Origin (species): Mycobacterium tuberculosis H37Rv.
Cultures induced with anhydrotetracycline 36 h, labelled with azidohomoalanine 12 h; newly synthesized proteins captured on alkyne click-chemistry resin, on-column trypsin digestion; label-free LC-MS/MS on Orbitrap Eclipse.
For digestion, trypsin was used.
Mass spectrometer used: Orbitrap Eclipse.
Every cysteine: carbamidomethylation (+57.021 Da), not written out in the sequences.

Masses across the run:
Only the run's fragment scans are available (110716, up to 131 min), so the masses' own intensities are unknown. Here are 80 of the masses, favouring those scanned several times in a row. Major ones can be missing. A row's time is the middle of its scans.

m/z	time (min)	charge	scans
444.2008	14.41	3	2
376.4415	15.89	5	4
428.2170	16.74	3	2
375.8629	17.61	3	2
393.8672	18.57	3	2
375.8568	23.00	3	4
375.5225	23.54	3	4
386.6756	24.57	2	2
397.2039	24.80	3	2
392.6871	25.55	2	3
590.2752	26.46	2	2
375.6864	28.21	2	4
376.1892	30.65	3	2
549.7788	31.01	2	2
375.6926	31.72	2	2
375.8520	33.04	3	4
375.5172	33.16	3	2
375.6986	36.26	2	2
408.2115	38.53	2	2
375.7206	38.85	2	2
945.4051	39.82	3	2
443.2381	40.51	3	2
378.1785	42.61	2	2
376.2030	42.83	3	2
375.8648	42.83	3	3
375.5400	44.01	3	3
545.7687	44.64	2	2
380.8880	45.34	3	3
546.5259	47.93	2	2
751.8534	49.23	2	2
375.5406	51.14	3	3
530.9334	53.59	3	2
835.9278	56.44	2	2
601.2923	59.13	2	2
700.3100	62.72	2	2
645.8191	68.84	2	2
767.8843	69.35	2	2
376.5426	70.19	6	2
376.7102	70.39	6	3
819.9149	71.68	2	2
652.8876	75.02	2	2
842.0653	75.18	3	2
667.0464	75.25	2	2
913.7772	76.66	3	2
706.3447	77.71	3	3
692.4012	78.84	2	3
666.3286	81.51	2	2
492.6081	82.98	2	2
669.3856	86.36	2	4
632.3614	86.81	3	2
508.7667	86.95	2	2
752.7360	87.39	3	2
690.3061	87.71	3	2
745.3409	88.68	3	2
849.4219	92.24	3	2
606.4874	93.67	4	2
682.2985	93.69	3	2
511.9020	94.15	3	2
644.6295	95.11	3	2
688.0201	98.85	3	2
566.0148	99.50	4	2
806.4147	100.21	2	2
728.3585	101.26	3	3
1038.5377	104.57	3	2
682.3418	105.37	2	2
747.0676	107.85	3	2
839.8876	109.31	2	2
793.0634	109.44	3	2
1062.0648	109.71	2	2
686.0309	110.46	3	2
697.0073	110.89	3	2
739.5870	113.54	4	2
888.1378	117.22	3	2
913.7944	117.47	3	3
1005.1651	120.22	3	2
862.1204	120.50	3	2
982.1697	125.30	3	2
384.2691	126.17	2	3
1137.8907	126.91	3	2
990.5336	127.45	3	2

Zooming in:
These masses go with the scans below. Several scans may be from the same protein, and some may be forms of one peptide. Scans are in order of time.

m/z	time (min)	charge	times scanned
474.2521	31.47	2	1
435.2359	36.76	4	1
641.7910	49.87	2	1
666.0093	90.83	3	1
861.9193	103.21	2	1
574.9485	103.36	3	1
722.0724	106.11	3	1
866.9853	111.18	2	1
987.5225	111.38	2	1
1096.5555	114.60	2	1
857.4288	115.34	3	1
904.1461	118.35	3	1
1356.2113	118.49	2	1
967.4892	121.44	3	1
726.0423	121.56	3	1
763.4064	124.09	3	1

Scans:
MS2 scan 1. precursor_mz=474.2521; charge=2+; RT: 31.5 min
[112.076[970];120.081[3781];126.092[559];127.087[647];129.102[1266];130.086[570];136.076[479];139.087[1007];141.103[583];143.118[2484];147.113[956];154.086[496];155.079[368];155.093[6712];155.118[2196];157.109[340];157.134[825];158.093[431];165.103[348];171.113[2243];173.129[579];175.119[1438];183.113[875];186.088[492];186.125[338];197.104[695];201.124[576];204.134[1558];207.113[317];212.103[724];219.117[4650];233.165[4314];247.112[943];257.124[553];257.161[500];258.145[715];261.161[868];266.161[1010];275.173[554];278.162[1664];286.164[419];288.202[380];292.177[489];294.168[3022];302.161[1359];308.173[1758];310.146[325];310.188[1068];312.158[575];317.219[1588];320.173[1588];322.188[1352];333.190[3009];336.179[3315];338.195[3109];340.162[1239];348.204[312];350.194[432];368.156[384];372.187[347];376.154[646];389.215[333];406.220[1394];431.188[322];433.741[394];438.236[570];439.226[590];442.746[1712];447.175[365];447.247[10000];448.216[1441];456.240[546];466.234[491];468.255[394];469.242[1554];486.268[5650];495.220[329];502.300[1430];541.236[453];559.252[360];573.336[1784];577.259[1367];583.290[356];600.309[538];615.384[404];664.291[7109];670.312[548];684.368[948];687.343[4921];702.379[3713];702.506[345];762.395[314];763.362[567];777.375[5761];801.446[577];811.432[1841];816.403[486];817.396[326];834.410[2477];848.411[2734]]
Fragment matches: y1 at 147.113, y2 at 275.173, y3 at 389.215, y4 at 486.268, y5 at 600.309, y6 at 687.343, y7 at 834.410, b2 at 261.161, y1-H2O at 129.102, y1-NH3 at 130.086, y2-H2O at 257.161, y2-NH3 at 258.145, y3-NH3 at 372.187, y4-H2O at 468.255, y4-NH3 at 469.242, y5-NH3 at 583.290, y6-NH3 at 670.312, y7-H2O at 816.403, a2 at 233.165, internal PNQ at 340.162, imm. F at 120.081
Top candidate: IFSNPNQK
Confidence: confident
Probable second peptide in the scan: M[+15.9949]VEAGQLGK [z=2] - y2 at 204.134, b2 at 247.112, y3 at 317.219, b3 at 376.154, y5 at 502.300, y6 at 573.336, y7 at 702.379, y8 at 801.446

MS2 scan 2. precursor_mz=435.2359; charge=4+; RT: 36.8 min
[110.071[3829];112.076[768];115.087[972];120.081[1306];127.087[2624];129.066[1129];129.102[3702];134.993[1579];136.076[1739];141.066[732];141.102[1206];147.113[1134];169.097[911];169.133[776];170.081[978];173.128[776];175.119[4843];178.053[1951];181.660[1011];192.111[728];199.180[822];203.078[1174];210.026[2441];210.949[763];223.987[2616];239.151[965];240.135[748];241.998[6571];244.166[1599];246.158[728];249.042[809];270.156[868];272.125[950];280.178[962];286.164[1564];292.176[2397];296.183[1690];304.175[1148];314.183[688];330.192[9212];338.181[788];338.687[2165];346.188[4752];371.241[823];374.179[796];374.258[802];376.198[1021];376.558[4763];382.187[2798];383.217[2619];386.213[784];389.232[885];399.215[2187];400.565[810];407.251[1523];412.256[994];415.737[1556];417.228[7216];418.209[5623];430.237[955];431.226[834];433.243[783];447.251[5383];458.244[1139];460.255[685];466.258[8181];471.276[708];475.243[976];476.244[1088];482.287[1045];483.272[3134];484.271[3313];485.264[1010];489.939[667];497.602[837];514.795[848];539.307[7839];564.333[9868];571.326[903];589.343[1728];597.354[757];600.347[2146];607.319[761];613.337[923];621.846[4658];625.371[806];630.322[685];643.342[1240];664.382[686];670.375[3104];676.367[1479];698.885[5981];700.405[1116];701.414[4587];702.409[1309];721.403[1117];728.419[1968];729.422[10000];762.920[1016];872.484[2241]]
Fragment matches: y1 at 175.119, y2 at 246.158, y3 at 383.217, y3++ at 192.111, y4 at 482.287, y5 at 539.307, y5++ at 270.156, y6 at 676.367, y6++ at 338.687, y8 at 872.484, y9++ at 514.795, y10++ at 564.333, y10+++ at 376.558, y11++ at 621.846, y12++ at 670.375, y12+++ at 447.251, y13++ at 698.885, y13+++ at 466.258, y14+++ at 489.939, y15++ at 762.920, y11-NH3++ at 613.337, internal PDVRPV at 664.382, imm. H at 110.071
Top candidate: GGVGAGPDVRPVHGVHAR
Confidence: confident

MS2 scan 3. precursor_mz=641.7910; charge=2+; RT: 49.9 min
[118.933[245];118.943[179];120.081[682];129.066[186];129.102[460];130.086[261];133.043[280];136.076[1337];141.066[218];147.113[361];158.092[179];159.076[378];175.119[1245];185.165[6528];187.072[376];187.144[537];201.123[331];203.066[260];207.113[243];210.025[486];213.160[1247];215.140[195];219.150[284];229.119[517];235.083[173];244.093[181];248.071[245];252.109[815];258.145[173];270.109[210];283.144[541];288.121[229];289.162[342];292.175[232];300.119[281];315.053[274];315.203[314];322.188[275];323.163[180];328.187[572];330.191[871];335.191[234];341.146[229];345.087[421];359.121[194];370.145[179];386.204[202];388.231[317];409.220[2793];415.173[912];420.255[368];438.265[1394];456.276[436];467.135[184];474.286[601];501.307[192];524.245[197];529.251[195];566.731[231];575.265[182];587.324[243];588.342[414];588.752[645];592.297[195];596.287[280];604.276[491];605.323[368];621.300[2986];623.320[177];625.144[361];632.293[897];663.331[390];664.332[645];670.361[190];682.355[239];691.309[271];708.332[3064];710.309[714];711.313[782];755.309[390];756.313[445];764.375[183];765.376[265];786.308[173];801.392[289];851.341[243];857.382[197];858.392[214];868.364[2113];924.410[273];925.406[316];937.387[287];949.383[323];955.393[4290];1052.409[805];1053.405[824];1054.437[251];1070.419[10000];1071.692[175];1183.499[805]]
Fragment matches: y1 at 175.119, y2 at 322.188, y3 at 409.220, y4 at 524.245, y5 at 621.300, y6 at 708.332, y7 at 868.364, y8 at 955.393, y9 at 1070.419, y10 at 1183.499, b2 at 213.160, b3 at 328.187, y1-NH3 at 158.092, y5-NH3 at 604.276, y6-NH3 at 691.309, y7-NH3 at 851.341, y8-H2O at 937.387, y9-H2O at 1052.409, a2 at 185.165, internal ID-CO at 201.123, internal DS at 203.066, internal ID at 229.119, internal SC at 248.071, internal SPD at 300.119, imm. F at 120.081, imm. C(cam) at 133.043, y9-H2O isotope at 1053.405
Top candidate: VIDSCSPDSFR
Confidence: confident
Probable second peptide in the scan: NHYPQDLECTAQESTK [z=3] - y1 at 147.113, b2 at 252.109, y3 at 335.191, b3 at 415.173, y5 at 592.297, y6 at 663.331, b6 at 755.309, y7 at 764.375, y8 at 924.410

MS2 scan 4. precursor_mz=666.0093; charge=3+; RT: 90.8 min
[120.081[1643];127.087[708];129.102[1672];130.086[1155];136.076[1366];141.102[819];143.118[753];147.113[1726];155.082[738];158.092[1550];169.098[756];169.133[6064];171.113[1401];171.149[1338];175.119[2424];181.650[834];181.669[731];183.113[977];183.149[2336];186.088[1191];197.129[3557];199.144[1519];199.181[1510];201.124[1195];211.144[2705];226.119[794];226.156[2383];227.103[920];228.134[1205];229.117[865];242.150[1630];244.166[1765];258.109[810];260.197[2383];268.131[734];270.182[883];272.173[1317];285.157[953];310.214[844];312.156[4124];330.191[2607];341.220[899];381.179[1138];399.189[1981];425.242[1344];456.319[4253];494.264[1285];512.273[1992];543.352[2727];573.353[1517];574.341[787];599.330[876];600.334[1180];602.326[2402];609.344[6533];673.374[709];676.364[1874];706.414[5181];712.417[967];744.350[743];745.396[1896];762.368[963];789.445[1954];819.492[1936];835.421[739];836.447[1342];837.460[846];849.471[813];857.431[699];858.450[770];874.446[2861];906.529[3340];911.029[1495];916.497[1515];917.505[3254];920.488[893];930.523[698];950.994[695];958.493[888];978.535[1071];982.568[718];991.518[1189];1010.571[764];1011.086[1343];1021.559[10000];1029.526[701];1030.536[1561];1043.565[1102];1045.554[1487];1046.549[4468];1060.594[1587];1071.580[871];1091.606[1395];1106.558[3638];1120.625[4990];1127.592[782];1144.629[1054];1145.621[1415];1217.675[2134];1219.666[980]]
Fragment matches: y1 at 175.119, y4 at 573.353, y6 at 745.396, y7 at 874.446, y9 at 1030.536, y10 at 1127.592, b2 at 199.144, b3 at 270.182, y1-NH3 at 158.092, y7-NH3 at 857.431, a2 at 171.149
Top candidate: VVAPDGTTAGPGVEGDLWVR
Confidence: fairly confident
Probable second peptide in the scan: NAVEGFLNNVPR [z=2] - b2 at 186.088, y2 at 272.173, b3 at 285.157, y5 at 599.330, y6 at 712.417, y8 at 916.497

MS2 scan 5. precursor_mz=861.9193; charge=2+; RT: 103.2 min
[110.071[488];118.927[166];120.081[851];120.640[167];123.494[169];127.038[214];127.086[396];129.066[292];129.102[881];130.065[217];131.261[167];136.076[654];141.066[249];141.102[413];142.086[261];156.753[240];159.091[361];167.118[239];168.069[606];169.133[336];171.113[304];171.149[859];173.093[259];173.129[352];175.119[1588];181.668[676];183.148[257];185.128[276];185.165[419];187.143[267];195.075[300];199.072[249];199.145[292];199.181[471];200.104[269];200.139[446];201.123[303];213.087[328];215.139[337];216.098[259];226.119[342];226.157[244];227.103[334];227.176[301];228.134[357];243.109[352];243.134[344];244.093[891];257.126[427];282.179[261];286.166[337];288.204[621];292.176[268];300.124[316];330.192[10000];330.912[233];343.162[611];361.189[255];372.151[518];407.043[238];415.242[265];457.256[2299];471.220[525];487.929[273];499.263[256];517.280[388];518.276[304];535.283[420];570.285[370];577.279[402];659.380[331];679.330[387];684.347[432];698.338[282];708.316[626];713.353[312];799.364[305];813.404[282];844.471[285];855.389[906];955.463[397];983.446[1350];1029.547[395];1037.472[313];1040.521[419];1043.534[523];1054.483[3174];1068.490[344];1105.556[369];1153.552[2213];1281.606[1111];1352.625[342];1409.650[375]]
Fragment matches: y1 at 175.119, y2 at 288.204, y4 at 577.279, y5 at 708.316, y6 at 855.389, y7 at 983.446, y8 at 1054.483, y9 at 1153.552, y10 at 1281.606, y11 at 1352.625, y12 at 1409.650, b2 at 199.145, b6 at 570.285, y8-NH3 at 1037.472, a2 at 171.149, internal DGA at 244.093, internal GAQ at 257.126, internal VDGA at 343.162, internal DGAQ at 372.151, imm. F at 120.081
Top candidate: VVDGAQVAQFMCELR
Confidence: confident

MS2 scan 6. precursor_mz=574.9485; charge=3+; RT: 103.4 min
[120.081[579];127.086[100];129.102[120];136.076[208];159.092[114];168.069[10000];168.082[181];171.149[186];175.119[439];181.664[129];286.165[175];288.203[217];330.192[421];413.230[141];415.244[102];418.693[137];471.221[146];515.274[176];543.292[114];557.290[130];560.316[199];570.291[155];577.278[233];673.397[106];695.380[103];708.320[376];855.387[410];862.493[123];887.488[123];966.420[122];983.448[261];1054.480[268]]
Same neutral mass as scan 5, in a different charge state and at about the same time. Shared peaks include scan 5's b6, y1, y2, y4, y5, y6, y7 and y8.
Fragment matches: y1 at 175.119, y2 at 288.203, y4 at 577.278, y5 at 708.320, y6 at 855.387, y7 at 983.448, y8 at 1054.480, b6 at 570.291, y7-NH3 at 966.420, a2 at 171.149, imm. F at 120.081
Top candidate: VVDGAQVAQFMCELR
Confidence: confident

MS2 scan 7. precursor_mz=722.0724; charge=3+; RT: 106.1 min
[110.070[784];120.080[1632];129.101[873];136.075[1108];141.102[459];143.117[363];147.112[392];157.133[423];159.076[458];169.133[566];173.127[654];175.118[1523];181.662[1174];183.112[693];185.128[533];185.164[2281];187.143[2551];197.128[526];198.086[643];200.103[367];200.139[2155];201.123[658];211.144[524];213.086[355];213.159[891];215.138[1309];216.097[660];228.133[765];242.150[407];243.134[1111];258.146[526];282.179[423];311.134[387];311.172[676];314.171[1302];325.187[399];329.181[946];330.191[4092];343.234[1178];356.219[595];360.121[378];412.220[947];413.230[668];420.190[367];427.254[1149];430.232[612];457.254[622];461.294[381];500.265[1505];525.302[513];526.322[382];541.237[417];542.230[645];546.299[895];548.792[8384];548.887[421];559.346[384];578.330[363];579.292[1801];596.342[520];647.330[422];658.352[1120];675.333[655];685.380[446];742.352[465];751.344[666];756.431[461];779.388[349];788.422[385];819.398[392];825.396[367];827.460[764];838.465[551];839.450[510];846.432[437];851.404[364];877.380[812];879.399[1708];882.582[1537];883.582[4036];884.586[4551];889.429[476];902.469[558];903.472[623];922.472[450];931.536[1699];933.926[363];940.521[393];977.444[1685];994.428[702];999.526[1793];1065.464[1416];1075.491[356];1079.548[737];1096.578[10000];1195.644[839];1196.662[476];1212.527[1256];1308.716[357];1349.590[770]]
Fragment matches: y1 at 175.118, y5 at 546.299, y6 at 675.333, y7 at 788.422, y8 at 902.469, y9 at 999.526, y9++ at 500.265, y10 at 1096.578, y10++ at 548.792, y11 at 1195.644, y12 at 1308.716, b2 at 215.138, b3 at 329.181, b4 at 430.232, y10-NH3 at 1079.548, b2-H2O at 197.128, b3-H2O at 311.172, b4-H2O at 412.220, b5-H2O at 525.302, b6-H2O at 596.342, b8-H2O at 838.465, b8-NH3 at 839.450, a2 at 187.143, internal ALE at 314.171, internal PNL at 325.187, internal LEL at 356.219, internal IALE at 427.254, y8 isotope at 903.472
Top candidate: TLNTIALELVPPNLEGGKER
Confidence: confident
Probable second peptide in the scan: IVSLGAFEHFADGAGDAGFER [z=3] - b2 at 213.159, y5 at 579.292, y9 at 879.399, y10 at 994.428, y11 at 1065.464, y12 at 1212.527, y13 at 1349.590

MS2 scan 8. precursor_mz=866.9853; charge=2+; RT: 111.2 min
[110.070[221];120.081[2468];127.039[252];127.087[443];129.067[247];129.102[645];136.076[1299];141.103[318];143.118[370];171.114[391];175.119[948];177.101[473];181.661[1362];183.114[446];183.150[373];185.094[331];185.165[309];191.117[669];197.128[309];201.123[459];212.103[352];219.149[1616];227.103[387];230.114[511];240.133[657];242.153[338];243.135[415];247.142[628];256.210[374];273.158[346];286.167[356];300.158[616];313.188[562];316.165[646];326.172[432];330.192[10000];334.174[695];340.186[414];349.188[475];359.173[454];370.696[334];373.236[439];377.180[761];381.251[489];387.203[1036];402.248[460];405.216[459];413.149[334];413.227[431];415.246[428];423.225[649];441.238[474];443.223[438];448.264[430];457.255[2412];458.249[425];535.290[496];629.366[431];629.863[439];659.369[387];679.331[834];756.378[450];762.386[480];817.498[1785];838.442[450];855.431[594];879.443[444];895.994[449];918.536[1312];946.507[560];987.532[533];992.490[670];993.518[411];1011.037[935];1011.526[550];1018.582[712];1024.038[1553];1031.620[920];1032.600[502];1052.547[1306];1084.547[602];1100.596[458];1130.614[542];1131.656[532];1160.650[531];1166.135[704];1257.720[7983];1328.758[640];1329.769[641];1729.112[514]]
Fragment matches: y1 at 175.119, y7 at 817.498, y8 at 918.536, y9 at 1031.620, y10 at 1160.650, y11 at 1257.720, y11++ at 629.366, y12 at 1328.758, b2 at 247.142, b3 at 334.174, b4 at 405.216, b3-H2O at 316.165, b4-H2O at 387.203, a2 at 219.149, internal SAA-H2O at 212.103, internal SAA at 230.114, internal AAP at 240.133, internal PEI at 340.186, imm. F at 120.081, y11++ isotope at 629.863, y12 isotope at 1329.769
Top candidate: FVSAAPEITPFALTLR
Confidence: confident

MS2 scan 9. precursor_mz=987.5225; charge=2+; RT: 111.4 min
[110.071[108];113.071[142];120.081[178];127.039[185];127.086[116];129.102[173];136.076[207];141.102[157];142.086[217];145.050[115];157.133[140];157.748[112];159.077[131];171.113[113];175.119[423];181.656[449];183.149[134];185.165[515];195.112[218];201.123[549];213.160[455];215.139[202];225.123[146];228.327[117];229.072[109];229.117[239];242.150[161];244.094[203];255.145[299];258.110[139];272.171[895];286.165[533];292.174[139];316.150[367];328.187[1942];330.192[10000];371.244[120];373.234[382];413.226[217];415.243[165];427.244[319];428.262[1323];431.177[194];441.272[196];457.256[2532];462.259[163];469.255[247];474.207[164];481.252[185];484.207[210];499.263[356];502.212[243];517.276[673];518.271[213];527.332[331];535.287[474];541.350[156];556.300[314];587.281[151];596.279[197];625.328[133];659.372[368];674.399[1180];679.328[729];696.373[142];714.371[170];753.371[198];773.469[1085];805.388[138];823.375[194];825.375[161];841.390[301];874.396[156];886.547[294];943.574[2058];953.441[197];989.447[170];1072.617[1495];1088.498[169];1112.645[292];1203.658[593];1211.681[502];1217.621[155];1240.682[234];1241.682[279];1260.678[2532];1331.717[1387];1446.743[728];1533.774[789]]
Fragment matches: y1 at 175.119, y2 at 272.171, y3 at 371.244, y4 at 428.262, y5 at 527.332, y6 at 674.399, y7 at 773.469, y8 at 886.547, y9 at 943.574, y10 at 1072.617, y11 at 1203.658, y12 at 1260.678, y13 at 1331.717, y14 at 1446.743, y15 at 1533.774, b2 at 213.160, b3 at 328.187, b4 at 441.272, b7 at 714.371, b11 at 1088.498, y2-NH3 at 255.145, a2 at 185.165, internal GI at 171.113, internal LS at 201.123, internal DL at 229.117, internal DAG at 244.094, internal DLS at 316.150, internal DLSD at 431.177, imm. F at 120.081
Top candidate: LVDLSDAGMEGIVFVGVPR
Confidence: confident

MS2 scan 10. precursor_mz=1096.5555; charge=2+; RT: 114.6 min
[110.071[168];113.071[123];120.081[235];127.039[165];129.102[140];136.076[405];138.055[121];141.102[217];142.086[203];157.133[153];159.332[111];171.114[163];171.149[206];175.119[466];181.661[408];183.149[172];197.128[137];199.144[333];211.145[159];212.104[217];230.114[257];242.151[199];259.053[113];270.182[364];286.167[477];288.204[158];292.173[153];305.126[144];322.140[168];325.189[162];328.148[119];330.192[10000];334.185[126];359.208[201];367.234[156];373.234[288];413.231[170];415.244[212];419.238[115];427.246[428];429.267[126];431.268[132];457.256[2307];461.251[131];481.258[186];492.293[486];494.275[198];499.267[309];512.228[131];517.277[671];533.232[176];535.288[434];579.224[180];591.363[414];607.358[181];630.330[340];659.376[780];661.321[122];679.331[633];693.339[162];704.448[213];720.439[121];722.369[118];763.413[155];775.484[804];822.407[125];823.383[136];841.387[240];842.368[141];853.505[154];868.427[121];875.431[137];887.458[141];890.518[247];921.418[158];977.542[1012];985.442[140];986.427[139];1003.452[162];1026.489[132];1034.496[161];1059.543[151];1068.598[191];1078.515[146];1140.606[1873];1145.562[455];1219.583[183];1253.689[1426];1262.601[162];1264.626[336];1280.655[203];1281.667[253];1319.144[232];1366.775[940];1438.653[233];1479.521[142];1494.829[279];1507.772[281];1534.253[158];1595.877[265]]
Fragment matches: y1 at 175.119, y2 at 288.204, y4 at 492.293, y5 at 591.363, y6 at 704.448, y7 at 775.484, y8 at 890.518, y9 at 977.542, y10 at 1140.606, y11 at 1253.689, y12 at 1366.775, y13 at 1494.829, y14 at 1595.877, b3 at 230.114, y19-NH3++ at 1059.543, b3-H2O at 212.104, b6-H2O at 579.224, b9-CH4SO at 875.431, b9-H2O at 921.418, b10-H2O at 1034.496, internal IVG at 270.182, internal TYG at 322.140, imm. F at 120.081, imm. Y at 136.076
Top candidate: GATYGM[+15.9949]TQLLYSDAIVGFLR
Confidence: confident

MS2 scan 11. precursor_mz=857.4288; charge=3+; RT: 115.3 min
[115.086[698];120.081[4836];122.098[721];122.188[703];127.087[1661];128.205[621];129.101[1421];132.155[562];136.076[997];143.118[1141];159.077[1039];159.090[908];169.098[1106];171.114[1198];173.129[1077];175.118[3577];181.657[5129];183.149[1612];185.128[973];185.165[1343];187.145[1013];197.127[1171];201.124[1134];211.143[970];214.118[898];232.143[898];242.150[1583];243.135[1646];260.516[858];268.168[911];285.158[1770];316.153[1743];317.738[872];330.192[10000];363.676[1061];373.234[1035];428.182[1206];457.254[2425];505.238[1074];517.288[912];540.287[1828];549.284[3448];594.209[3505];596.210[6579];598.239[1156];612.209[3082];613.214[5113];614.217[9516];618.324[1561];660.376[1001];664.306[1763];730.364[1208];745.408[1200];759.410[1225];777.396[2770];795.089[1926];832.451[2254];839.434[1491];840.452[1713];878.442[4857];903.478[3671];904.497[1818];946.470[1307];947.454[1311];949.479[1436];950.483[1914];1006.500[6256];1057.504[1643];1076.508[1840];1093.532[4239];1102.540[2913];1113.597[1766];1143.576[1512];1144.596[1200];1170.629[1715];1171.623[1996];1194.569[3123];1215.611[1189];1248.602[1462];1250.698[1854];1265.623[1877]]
Fragment matches: y1 at 175.118, y5 at 549.284, y6 at 664.306, y7 at 777.396, y8 at 878.442, y9 at 949.479, y10 at 1006.500, y12 at 1194.569, y13 at 1265.623, b11 at 1093.532, y13-NH3 at 1248.602, y17-H2O++ at 839.434, y18-H2O++ at 903.478, b5-H2O at 428.182, b11-NH3 at 1076.508, imm. F at 120.081
Top candidate: ESTGASTLQAFLVATSGATIDGSVMR
Confidence: fairly confident

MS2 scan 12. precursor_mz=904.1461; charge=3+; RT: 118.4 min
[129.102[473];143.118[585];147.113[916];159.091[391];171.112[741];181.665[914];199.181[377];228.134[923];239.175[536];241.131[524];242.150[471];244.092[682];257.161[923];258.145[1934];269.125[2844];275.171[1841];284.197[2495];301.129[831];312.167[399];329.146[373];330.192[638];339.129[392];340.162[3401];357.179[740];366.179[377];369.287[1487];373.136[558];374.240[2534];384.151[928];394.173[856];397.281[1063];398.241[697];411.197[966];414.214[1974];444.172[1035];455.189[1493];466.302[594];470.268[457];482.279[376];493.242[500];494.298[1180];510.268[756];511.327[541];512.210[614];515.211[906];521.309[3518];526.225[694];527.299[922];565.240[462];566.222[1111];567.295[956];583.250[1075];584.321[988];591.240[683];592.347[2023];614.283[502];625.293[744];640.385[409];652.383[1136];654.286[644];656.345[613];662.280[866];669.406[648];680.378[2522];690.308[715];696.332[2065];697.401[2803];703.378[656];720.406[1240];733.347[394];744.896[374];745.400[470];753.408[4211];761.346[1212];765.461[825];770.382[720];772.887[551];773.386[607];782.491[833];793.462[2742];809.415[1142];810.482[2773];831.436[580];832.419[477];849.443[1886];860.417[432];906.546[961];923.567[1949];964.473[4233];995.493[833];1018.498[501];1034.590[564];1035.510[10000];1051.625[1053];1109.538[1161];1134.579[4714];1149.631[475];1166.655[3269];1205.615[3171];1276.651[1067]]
Fragment matches: y1 at 147.113, y2 at 275.171, y3 at 374.240, y4 at 521.309, y5 at 592.347, y6 at 720.406, y7 at 849.443, y8 at 964.473, y9 at 1035.510, y10 at 1134.579, y11 at 1205.615, y12 at 1276.651, y15++ at 772.887, b2 at 171.112, b3 at 284.197, b4 at 397.281, b5 at 511.327, b6 at 697.401, b7 at 810.482, b8 at 923.567, b9 at 1051.625, b10 at 1166.655, y1-H2O at 129.102, y2-H2O at 257.161, y2-NH3 at 258.145, y6-NH3 at 703.378, y7-H2O at 831.436, y7-NH3 at 832.419, b5-NH3 at 494.298, b6-NH3 at 680.378, b7-NH3 at 793.462, b8-NH3 at 906.546, b10-NH3 at 1149.631, a2 at 143.118, a4 at 369.287, a6 at 669.406, a7 at 782.491, internal IN at 228.134, internal IQ at 242.150, internal QD at 244.092, internal PGN at 269.125, internal NW at 301.129, internal EQA at 329.146, internal PGNA at 340.162, internal IQD at 357.179, internal DEQ at 373.136, internal DPGN at 384.151, internal GLIN at 398.241, internal PGNAA at 411.197, internal INW at 414.214, internal ADEQ at 444.172, internal PGNAAV at 510.268, internal LINW at 527.299, imm. W at 159.091, y15++ isotope at 773.386
Top candidate: IGLINWLIQDPGNAAVADEQAFVQK
Confidence: confident

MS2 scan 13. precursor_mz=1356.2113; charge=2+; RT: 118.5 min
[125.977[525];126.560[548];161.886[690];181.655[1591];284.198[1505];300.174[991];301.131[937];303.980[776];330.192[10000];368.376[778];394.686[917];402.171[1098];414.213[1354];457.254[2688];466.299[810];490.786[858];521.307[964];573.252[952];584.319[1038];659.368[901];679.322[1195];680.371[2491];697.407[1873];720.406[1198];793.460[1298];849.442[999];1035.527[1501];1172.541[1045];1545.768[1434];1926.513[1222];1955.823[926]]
Compared with scan 12, this peptide measures about 0.99 Da heavier. The peaks in common include scan 12's b3, b6, y4, y6, y7 and y9.
Fragment matches: y4 at 521.307, y6 at 720.406, y7 at 849.442, y9 at 1035.527, y15 at 1545.768, b3 at 284.198, b6 at 697.407, b6-NH3 at 680.371, b7-NH3 at 793.460, internal INW at 414.213
Top candidate: IGLINWLIQDPGN[+0.9840]AAVADEQAFVQK
Confidence: fairly confident
Runners-up: IGLINWLIQDPGNAAVADEQAFVQK at M+1 - doubtful

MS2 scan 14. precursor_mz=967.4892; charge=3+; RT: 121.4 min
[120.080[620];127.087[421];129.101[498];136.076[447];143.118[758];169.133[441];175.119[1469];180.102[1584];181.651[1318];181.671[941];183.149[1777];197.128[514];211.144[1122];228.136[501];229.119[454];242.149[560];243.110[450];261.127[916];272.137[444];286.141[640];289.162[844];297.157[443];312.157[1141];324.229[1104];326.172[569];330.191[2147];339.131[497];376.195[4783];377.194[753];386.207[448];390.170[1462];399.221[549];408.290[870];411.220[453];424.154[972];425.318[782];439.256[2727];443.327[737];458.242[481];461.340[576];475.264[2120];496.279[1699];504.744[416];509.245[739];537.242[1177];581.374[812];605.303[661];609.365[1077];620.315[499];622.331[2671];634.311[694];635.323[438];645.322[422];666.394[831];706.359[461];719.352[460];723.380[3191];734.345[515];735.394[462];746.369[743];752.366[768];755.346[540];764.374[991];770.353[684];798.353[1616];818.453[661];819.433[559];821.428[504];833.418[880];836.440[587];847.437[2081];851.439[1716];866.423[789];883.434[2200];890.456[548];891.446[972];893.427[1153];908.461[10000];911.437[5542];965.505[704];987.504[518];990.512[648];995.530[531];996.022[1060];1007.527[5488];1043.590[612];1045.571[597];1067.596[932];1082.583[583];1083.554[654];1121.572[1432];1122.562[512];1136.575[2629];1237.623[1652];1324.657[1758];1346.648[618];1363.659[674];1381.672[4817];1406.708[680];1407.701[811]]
Fragment matches: y1 at 175.119, y2 at 289.162, y3 at 376.195, y4 at 475.264, y5 at 622.331, y6 at 723.380, y7 at 851.439, y8 at 908.461, y9 at 1007.527, y10 at 1136.575, y11 at 1237.623, y12 at 1324.657, y13 at 1381.672, y17++ at 890.456, y19++ at 995.530, b2 at 261.127, b3 at 390.170, b4 at 537.242, b7 at 798.353, b8 at 911.437, b10 at 1121.572, b13 at 1406.708, y2-NH3 at 272.137, y4-NH3 at 458.242, y5-NH3 at 605.303, y6-NH3 at 706.359, y9-NH3 at 990.512, y13-H2O at 1363.659, b2-CH4SO at 197.128, b3-CH4SO at 326.172, b8-CH4SO at 847.437, b8-H2O at 893.427, a4 at 509.245, a7 at 770.353, internal IP-CO at 183.149, internal IP at 211.144, internal GGI at 228.136, internal LD at 229.119, internal LDG at 286.141, internal IPI at 324.229, internal VGQT at 386.207, internal M[+15.9949]EF at 424.154, internal PILD at 439.256, internal PILDG at 496.279, internal PILDGI at 609.365, imm. F at 120.080, b13 isotope at 1407.701
Top candidate: LM[+15.9949]EFFGGIPILDGIGSTEVGQTFVSNR
Confidence: confident

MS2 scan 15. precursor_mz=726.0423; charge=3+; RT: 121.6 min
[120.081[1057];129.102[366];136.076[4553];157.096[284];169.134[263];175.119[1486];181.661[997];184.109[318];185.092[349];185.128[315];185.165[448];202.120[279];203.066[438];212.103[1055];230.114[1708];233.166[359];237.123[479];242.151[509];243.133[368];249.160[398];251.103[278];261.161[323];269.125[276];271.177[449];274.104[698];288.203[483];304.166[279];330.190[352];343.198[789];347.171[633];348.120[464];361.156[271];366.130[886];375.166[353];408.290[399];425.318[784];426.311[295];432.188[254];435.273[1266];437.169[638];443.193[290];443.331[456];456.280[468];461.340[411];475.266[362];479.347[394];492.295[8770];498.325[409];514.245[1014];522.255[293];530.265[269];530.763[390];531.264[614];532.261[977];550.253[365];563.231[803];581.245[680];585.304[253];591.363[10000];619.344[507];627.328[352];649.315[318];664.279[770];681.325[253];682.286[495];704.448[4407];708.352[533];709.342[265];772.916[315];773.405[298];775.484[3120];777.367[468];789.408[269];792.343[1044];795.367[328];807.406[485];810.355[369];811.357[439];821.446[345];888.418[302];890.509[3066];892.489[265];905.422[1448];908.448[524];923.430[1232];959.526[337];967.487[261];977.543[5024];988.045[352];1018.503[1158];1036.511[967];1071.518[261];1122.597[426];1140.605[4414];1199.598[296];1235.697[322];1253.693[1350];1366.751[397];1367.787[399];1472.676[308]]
Against scan 10, the neutral mass is about 15.99 Da lighter. Shared peaks include scan 10's y4, y5, y6, y7, y8, y9, y10 and y11.
Fragment matches: y1 at 175.119, y2 at 288.203, y3 at 435.273, y4 at 492.295, y5 at 591.363, y6 at 704.448, y7 at 775.484, y8 at 890.509, y9 at 977.543, y10 at 1140.605, y11 at 1253.693, b3 at 230.114, b6 at 581.245, b7 at 682.286, b8 at 810.355, b9 at 923.430, b10 at 1036.511, b14 at 1472.676, y2-NH3 at 271.177, y4-NH3 at 475.266, y9-H2O at 959.526, y10-H2O at 1122.597, b3-H2O at 212.103, b4-H2O at 375.166, b5-H2O at 432.188, b6-H2O at 563.231, b7-H2O at 664.279, b8-H2O at 792.343, b9-H2O at 905.422, b10-H2O at 1018.503, a3 at 202.120, internal VG-CO at 129.102, internal VG at 157.096, internal AI at 185.128, internal SD at 203.066, internal FL-CO at 233.166, internal QL at 242.151, internal YS at 251.103, internal FL at 261.161, internal SDA at 274.104, internal VGF at 304.166, internal TQL at 343.198, internal YSD-H2O at 348.120, internal MTQ at 361.156, internal YSD at 366.130, internal YSDA at 437.169, internal TQLL at 456.280, imm. F at 120.081, imm. Y at 136.076
Top candidate: GATYGMTQLLYSDAIVGFLR
Confidence: confident

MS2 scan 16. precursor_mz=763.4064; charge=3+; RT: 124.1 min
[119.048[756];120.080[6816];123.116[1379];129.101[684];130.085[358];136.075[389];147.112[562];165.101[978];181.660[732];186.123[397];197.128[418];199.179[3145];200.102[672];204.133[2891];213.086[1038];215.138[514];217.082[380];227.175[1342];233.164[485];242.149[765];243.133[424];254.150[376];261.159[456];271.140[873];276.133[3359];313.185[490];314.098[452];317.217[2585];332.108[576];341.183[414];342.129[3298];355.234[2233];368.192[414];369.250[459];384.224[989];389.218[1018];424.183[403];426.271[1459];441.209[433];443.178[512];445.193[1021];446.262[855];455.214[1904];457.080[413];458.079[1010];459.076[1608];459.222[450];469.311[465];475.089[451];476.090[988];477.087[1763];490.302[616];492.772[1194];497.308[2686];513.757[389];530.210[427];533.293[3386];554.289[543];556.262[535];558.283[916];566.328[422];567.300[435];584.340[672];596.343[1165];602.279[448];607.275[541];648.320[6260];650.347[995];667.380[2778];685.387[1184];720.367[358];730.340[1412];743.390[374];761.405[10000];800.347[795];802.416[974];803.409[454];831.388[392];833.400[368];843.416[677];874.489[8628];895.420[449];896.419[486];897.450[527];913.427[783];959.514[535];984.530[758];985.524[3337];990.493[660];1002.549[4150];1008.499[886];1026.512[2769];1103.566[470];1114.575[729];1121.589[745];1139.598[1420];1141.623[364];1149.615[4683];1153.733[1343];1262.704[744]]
Fragment matches: y1 at 147.112, y2 at 204.133, y3 at 317.217, y4 at 446.262, y5 at 533.293, y6 at 648.320, y7 at 761.405, y8 at 874.489, y9 at 1002.549, y10 at 1149.615, y11 at 1262.704, y14++ at 802.416, b2 at 227.175, b3 at 355.234, b4 at 426.271, b5 at 497.308, b6 at 584.340, b7 at 685.387, b10 at 1026.512, b11 at 1139.598, y1-H2O at 129.101, y1-NH3 at 130.085, y2-H2O at 186.123, y7-H2O at 743.390, y9-H2O at 984.530, y9-NH3 at 985.524, y9-H2O++ at 492.772, b6-H2O at 566.328, b7-H2O at 667.380, b10-H2O at 1008.499, b11-H2O at 1121.589, a2 at 199.179, a5 at 469.311, internal QA at 200.102, internal PD at 213.086, internal EI-CO at 215.138, internal SE at 217.082, internal IF-CO at 233.164, internal IQ at 242.149, internal EI at 243.133, internal IF at 261.159, internal QAA at 271.140, internal FQ at 276.133, internal IQA at 313.185, internal DSE-H2O at 314.098, internal DSE at 332.108, internal PDE at 342.129, internal IQAA at 384.224, internal IFQ at 389.218, internal TPDE at 443.178, internal IDSE at 445.193, internal PDEI at 455.214, internal PDEIF at 602.279, internal PDEIFQ at 730.340, imm. F at 120.080
Top candidate: LIQAASTPDEIFQLIDSELGK
Confidence: confident

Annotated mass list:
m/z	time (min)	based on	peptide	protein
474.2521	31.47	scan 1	IFSNPNQK	pstB1
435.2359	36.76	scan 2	GGVGAGPDVRPVHGVHAR	bkdC
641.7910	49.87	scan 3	VIDSCSPDSFR	fadD22
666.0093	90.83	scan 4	VVAPDGTTAGPGVEGDLWVR	fadD22
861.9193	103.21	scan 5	VVDGAQVAQFMCELR	bkdC
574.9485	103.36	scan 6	VVDGAQVAQFMCELR	bkdC
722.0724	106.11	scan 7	TLNTIALELVPPNLEGGKER	Conserved protein (O53506)
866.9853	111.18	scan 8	FVSAAPEITPFALTLR	bkdC
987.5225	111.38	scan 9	LVDLSDAGMEGIVFVGVPR	Conserved protein (O53506)
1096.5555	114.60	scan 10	GATYGM[+15.9949]TQLLYSDAIVGFLR	Conserved protein (O53506)
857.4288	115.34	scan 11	ESTGASTLQAFLVATSGATIDGSVMR	fadD22
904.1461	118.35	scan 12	IGLINWLIQDPGNAAVADEQAFVQK	Conserved protein (O53506)
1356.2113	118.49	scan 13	IGLINWLIQDPGN[+0.9840]AAVADEQAFVQK	Conserved protein (O53506)
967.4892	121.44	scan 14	LM[+15.9949]EFFGGIPILDGIGSTEVGQTFVSNR	fadD22
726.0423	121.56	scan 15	GATYGMTQLLYSDAIVGFLR	Conserved protein (O53506)
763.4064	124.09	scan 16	LIQAASTPDEIFQLIDSELGK	fadD22

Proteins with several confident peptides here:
- Scans 2, 5, 6 and 8: 3 peptides of Dihydrolipoyllysine-residue acyltransferase component of branched-chain alpha-ketoacid dehydrogenase complex (bkdC, O06159). These scans cover residues 159-176, 209-224 and 366-380 of its 393 residues.
- Scans 3, 4, 11, 14 and 16: 5 peptides of p-hydroxybenzoic acid--AMP ligase FadD22 (fadD22, P9WQ61). These scans cover residues 250-260, 280-306, 326-345, 423-448 and 685-705 of its 705 residues.
- Scans 7, 9, 10, 12, 13 and 15: 4 peptides of Conserved protein (Rv2172c, O53506). These scans cover residues 2-21, 101-119, 167-186 and 212-236 of its 301 residues.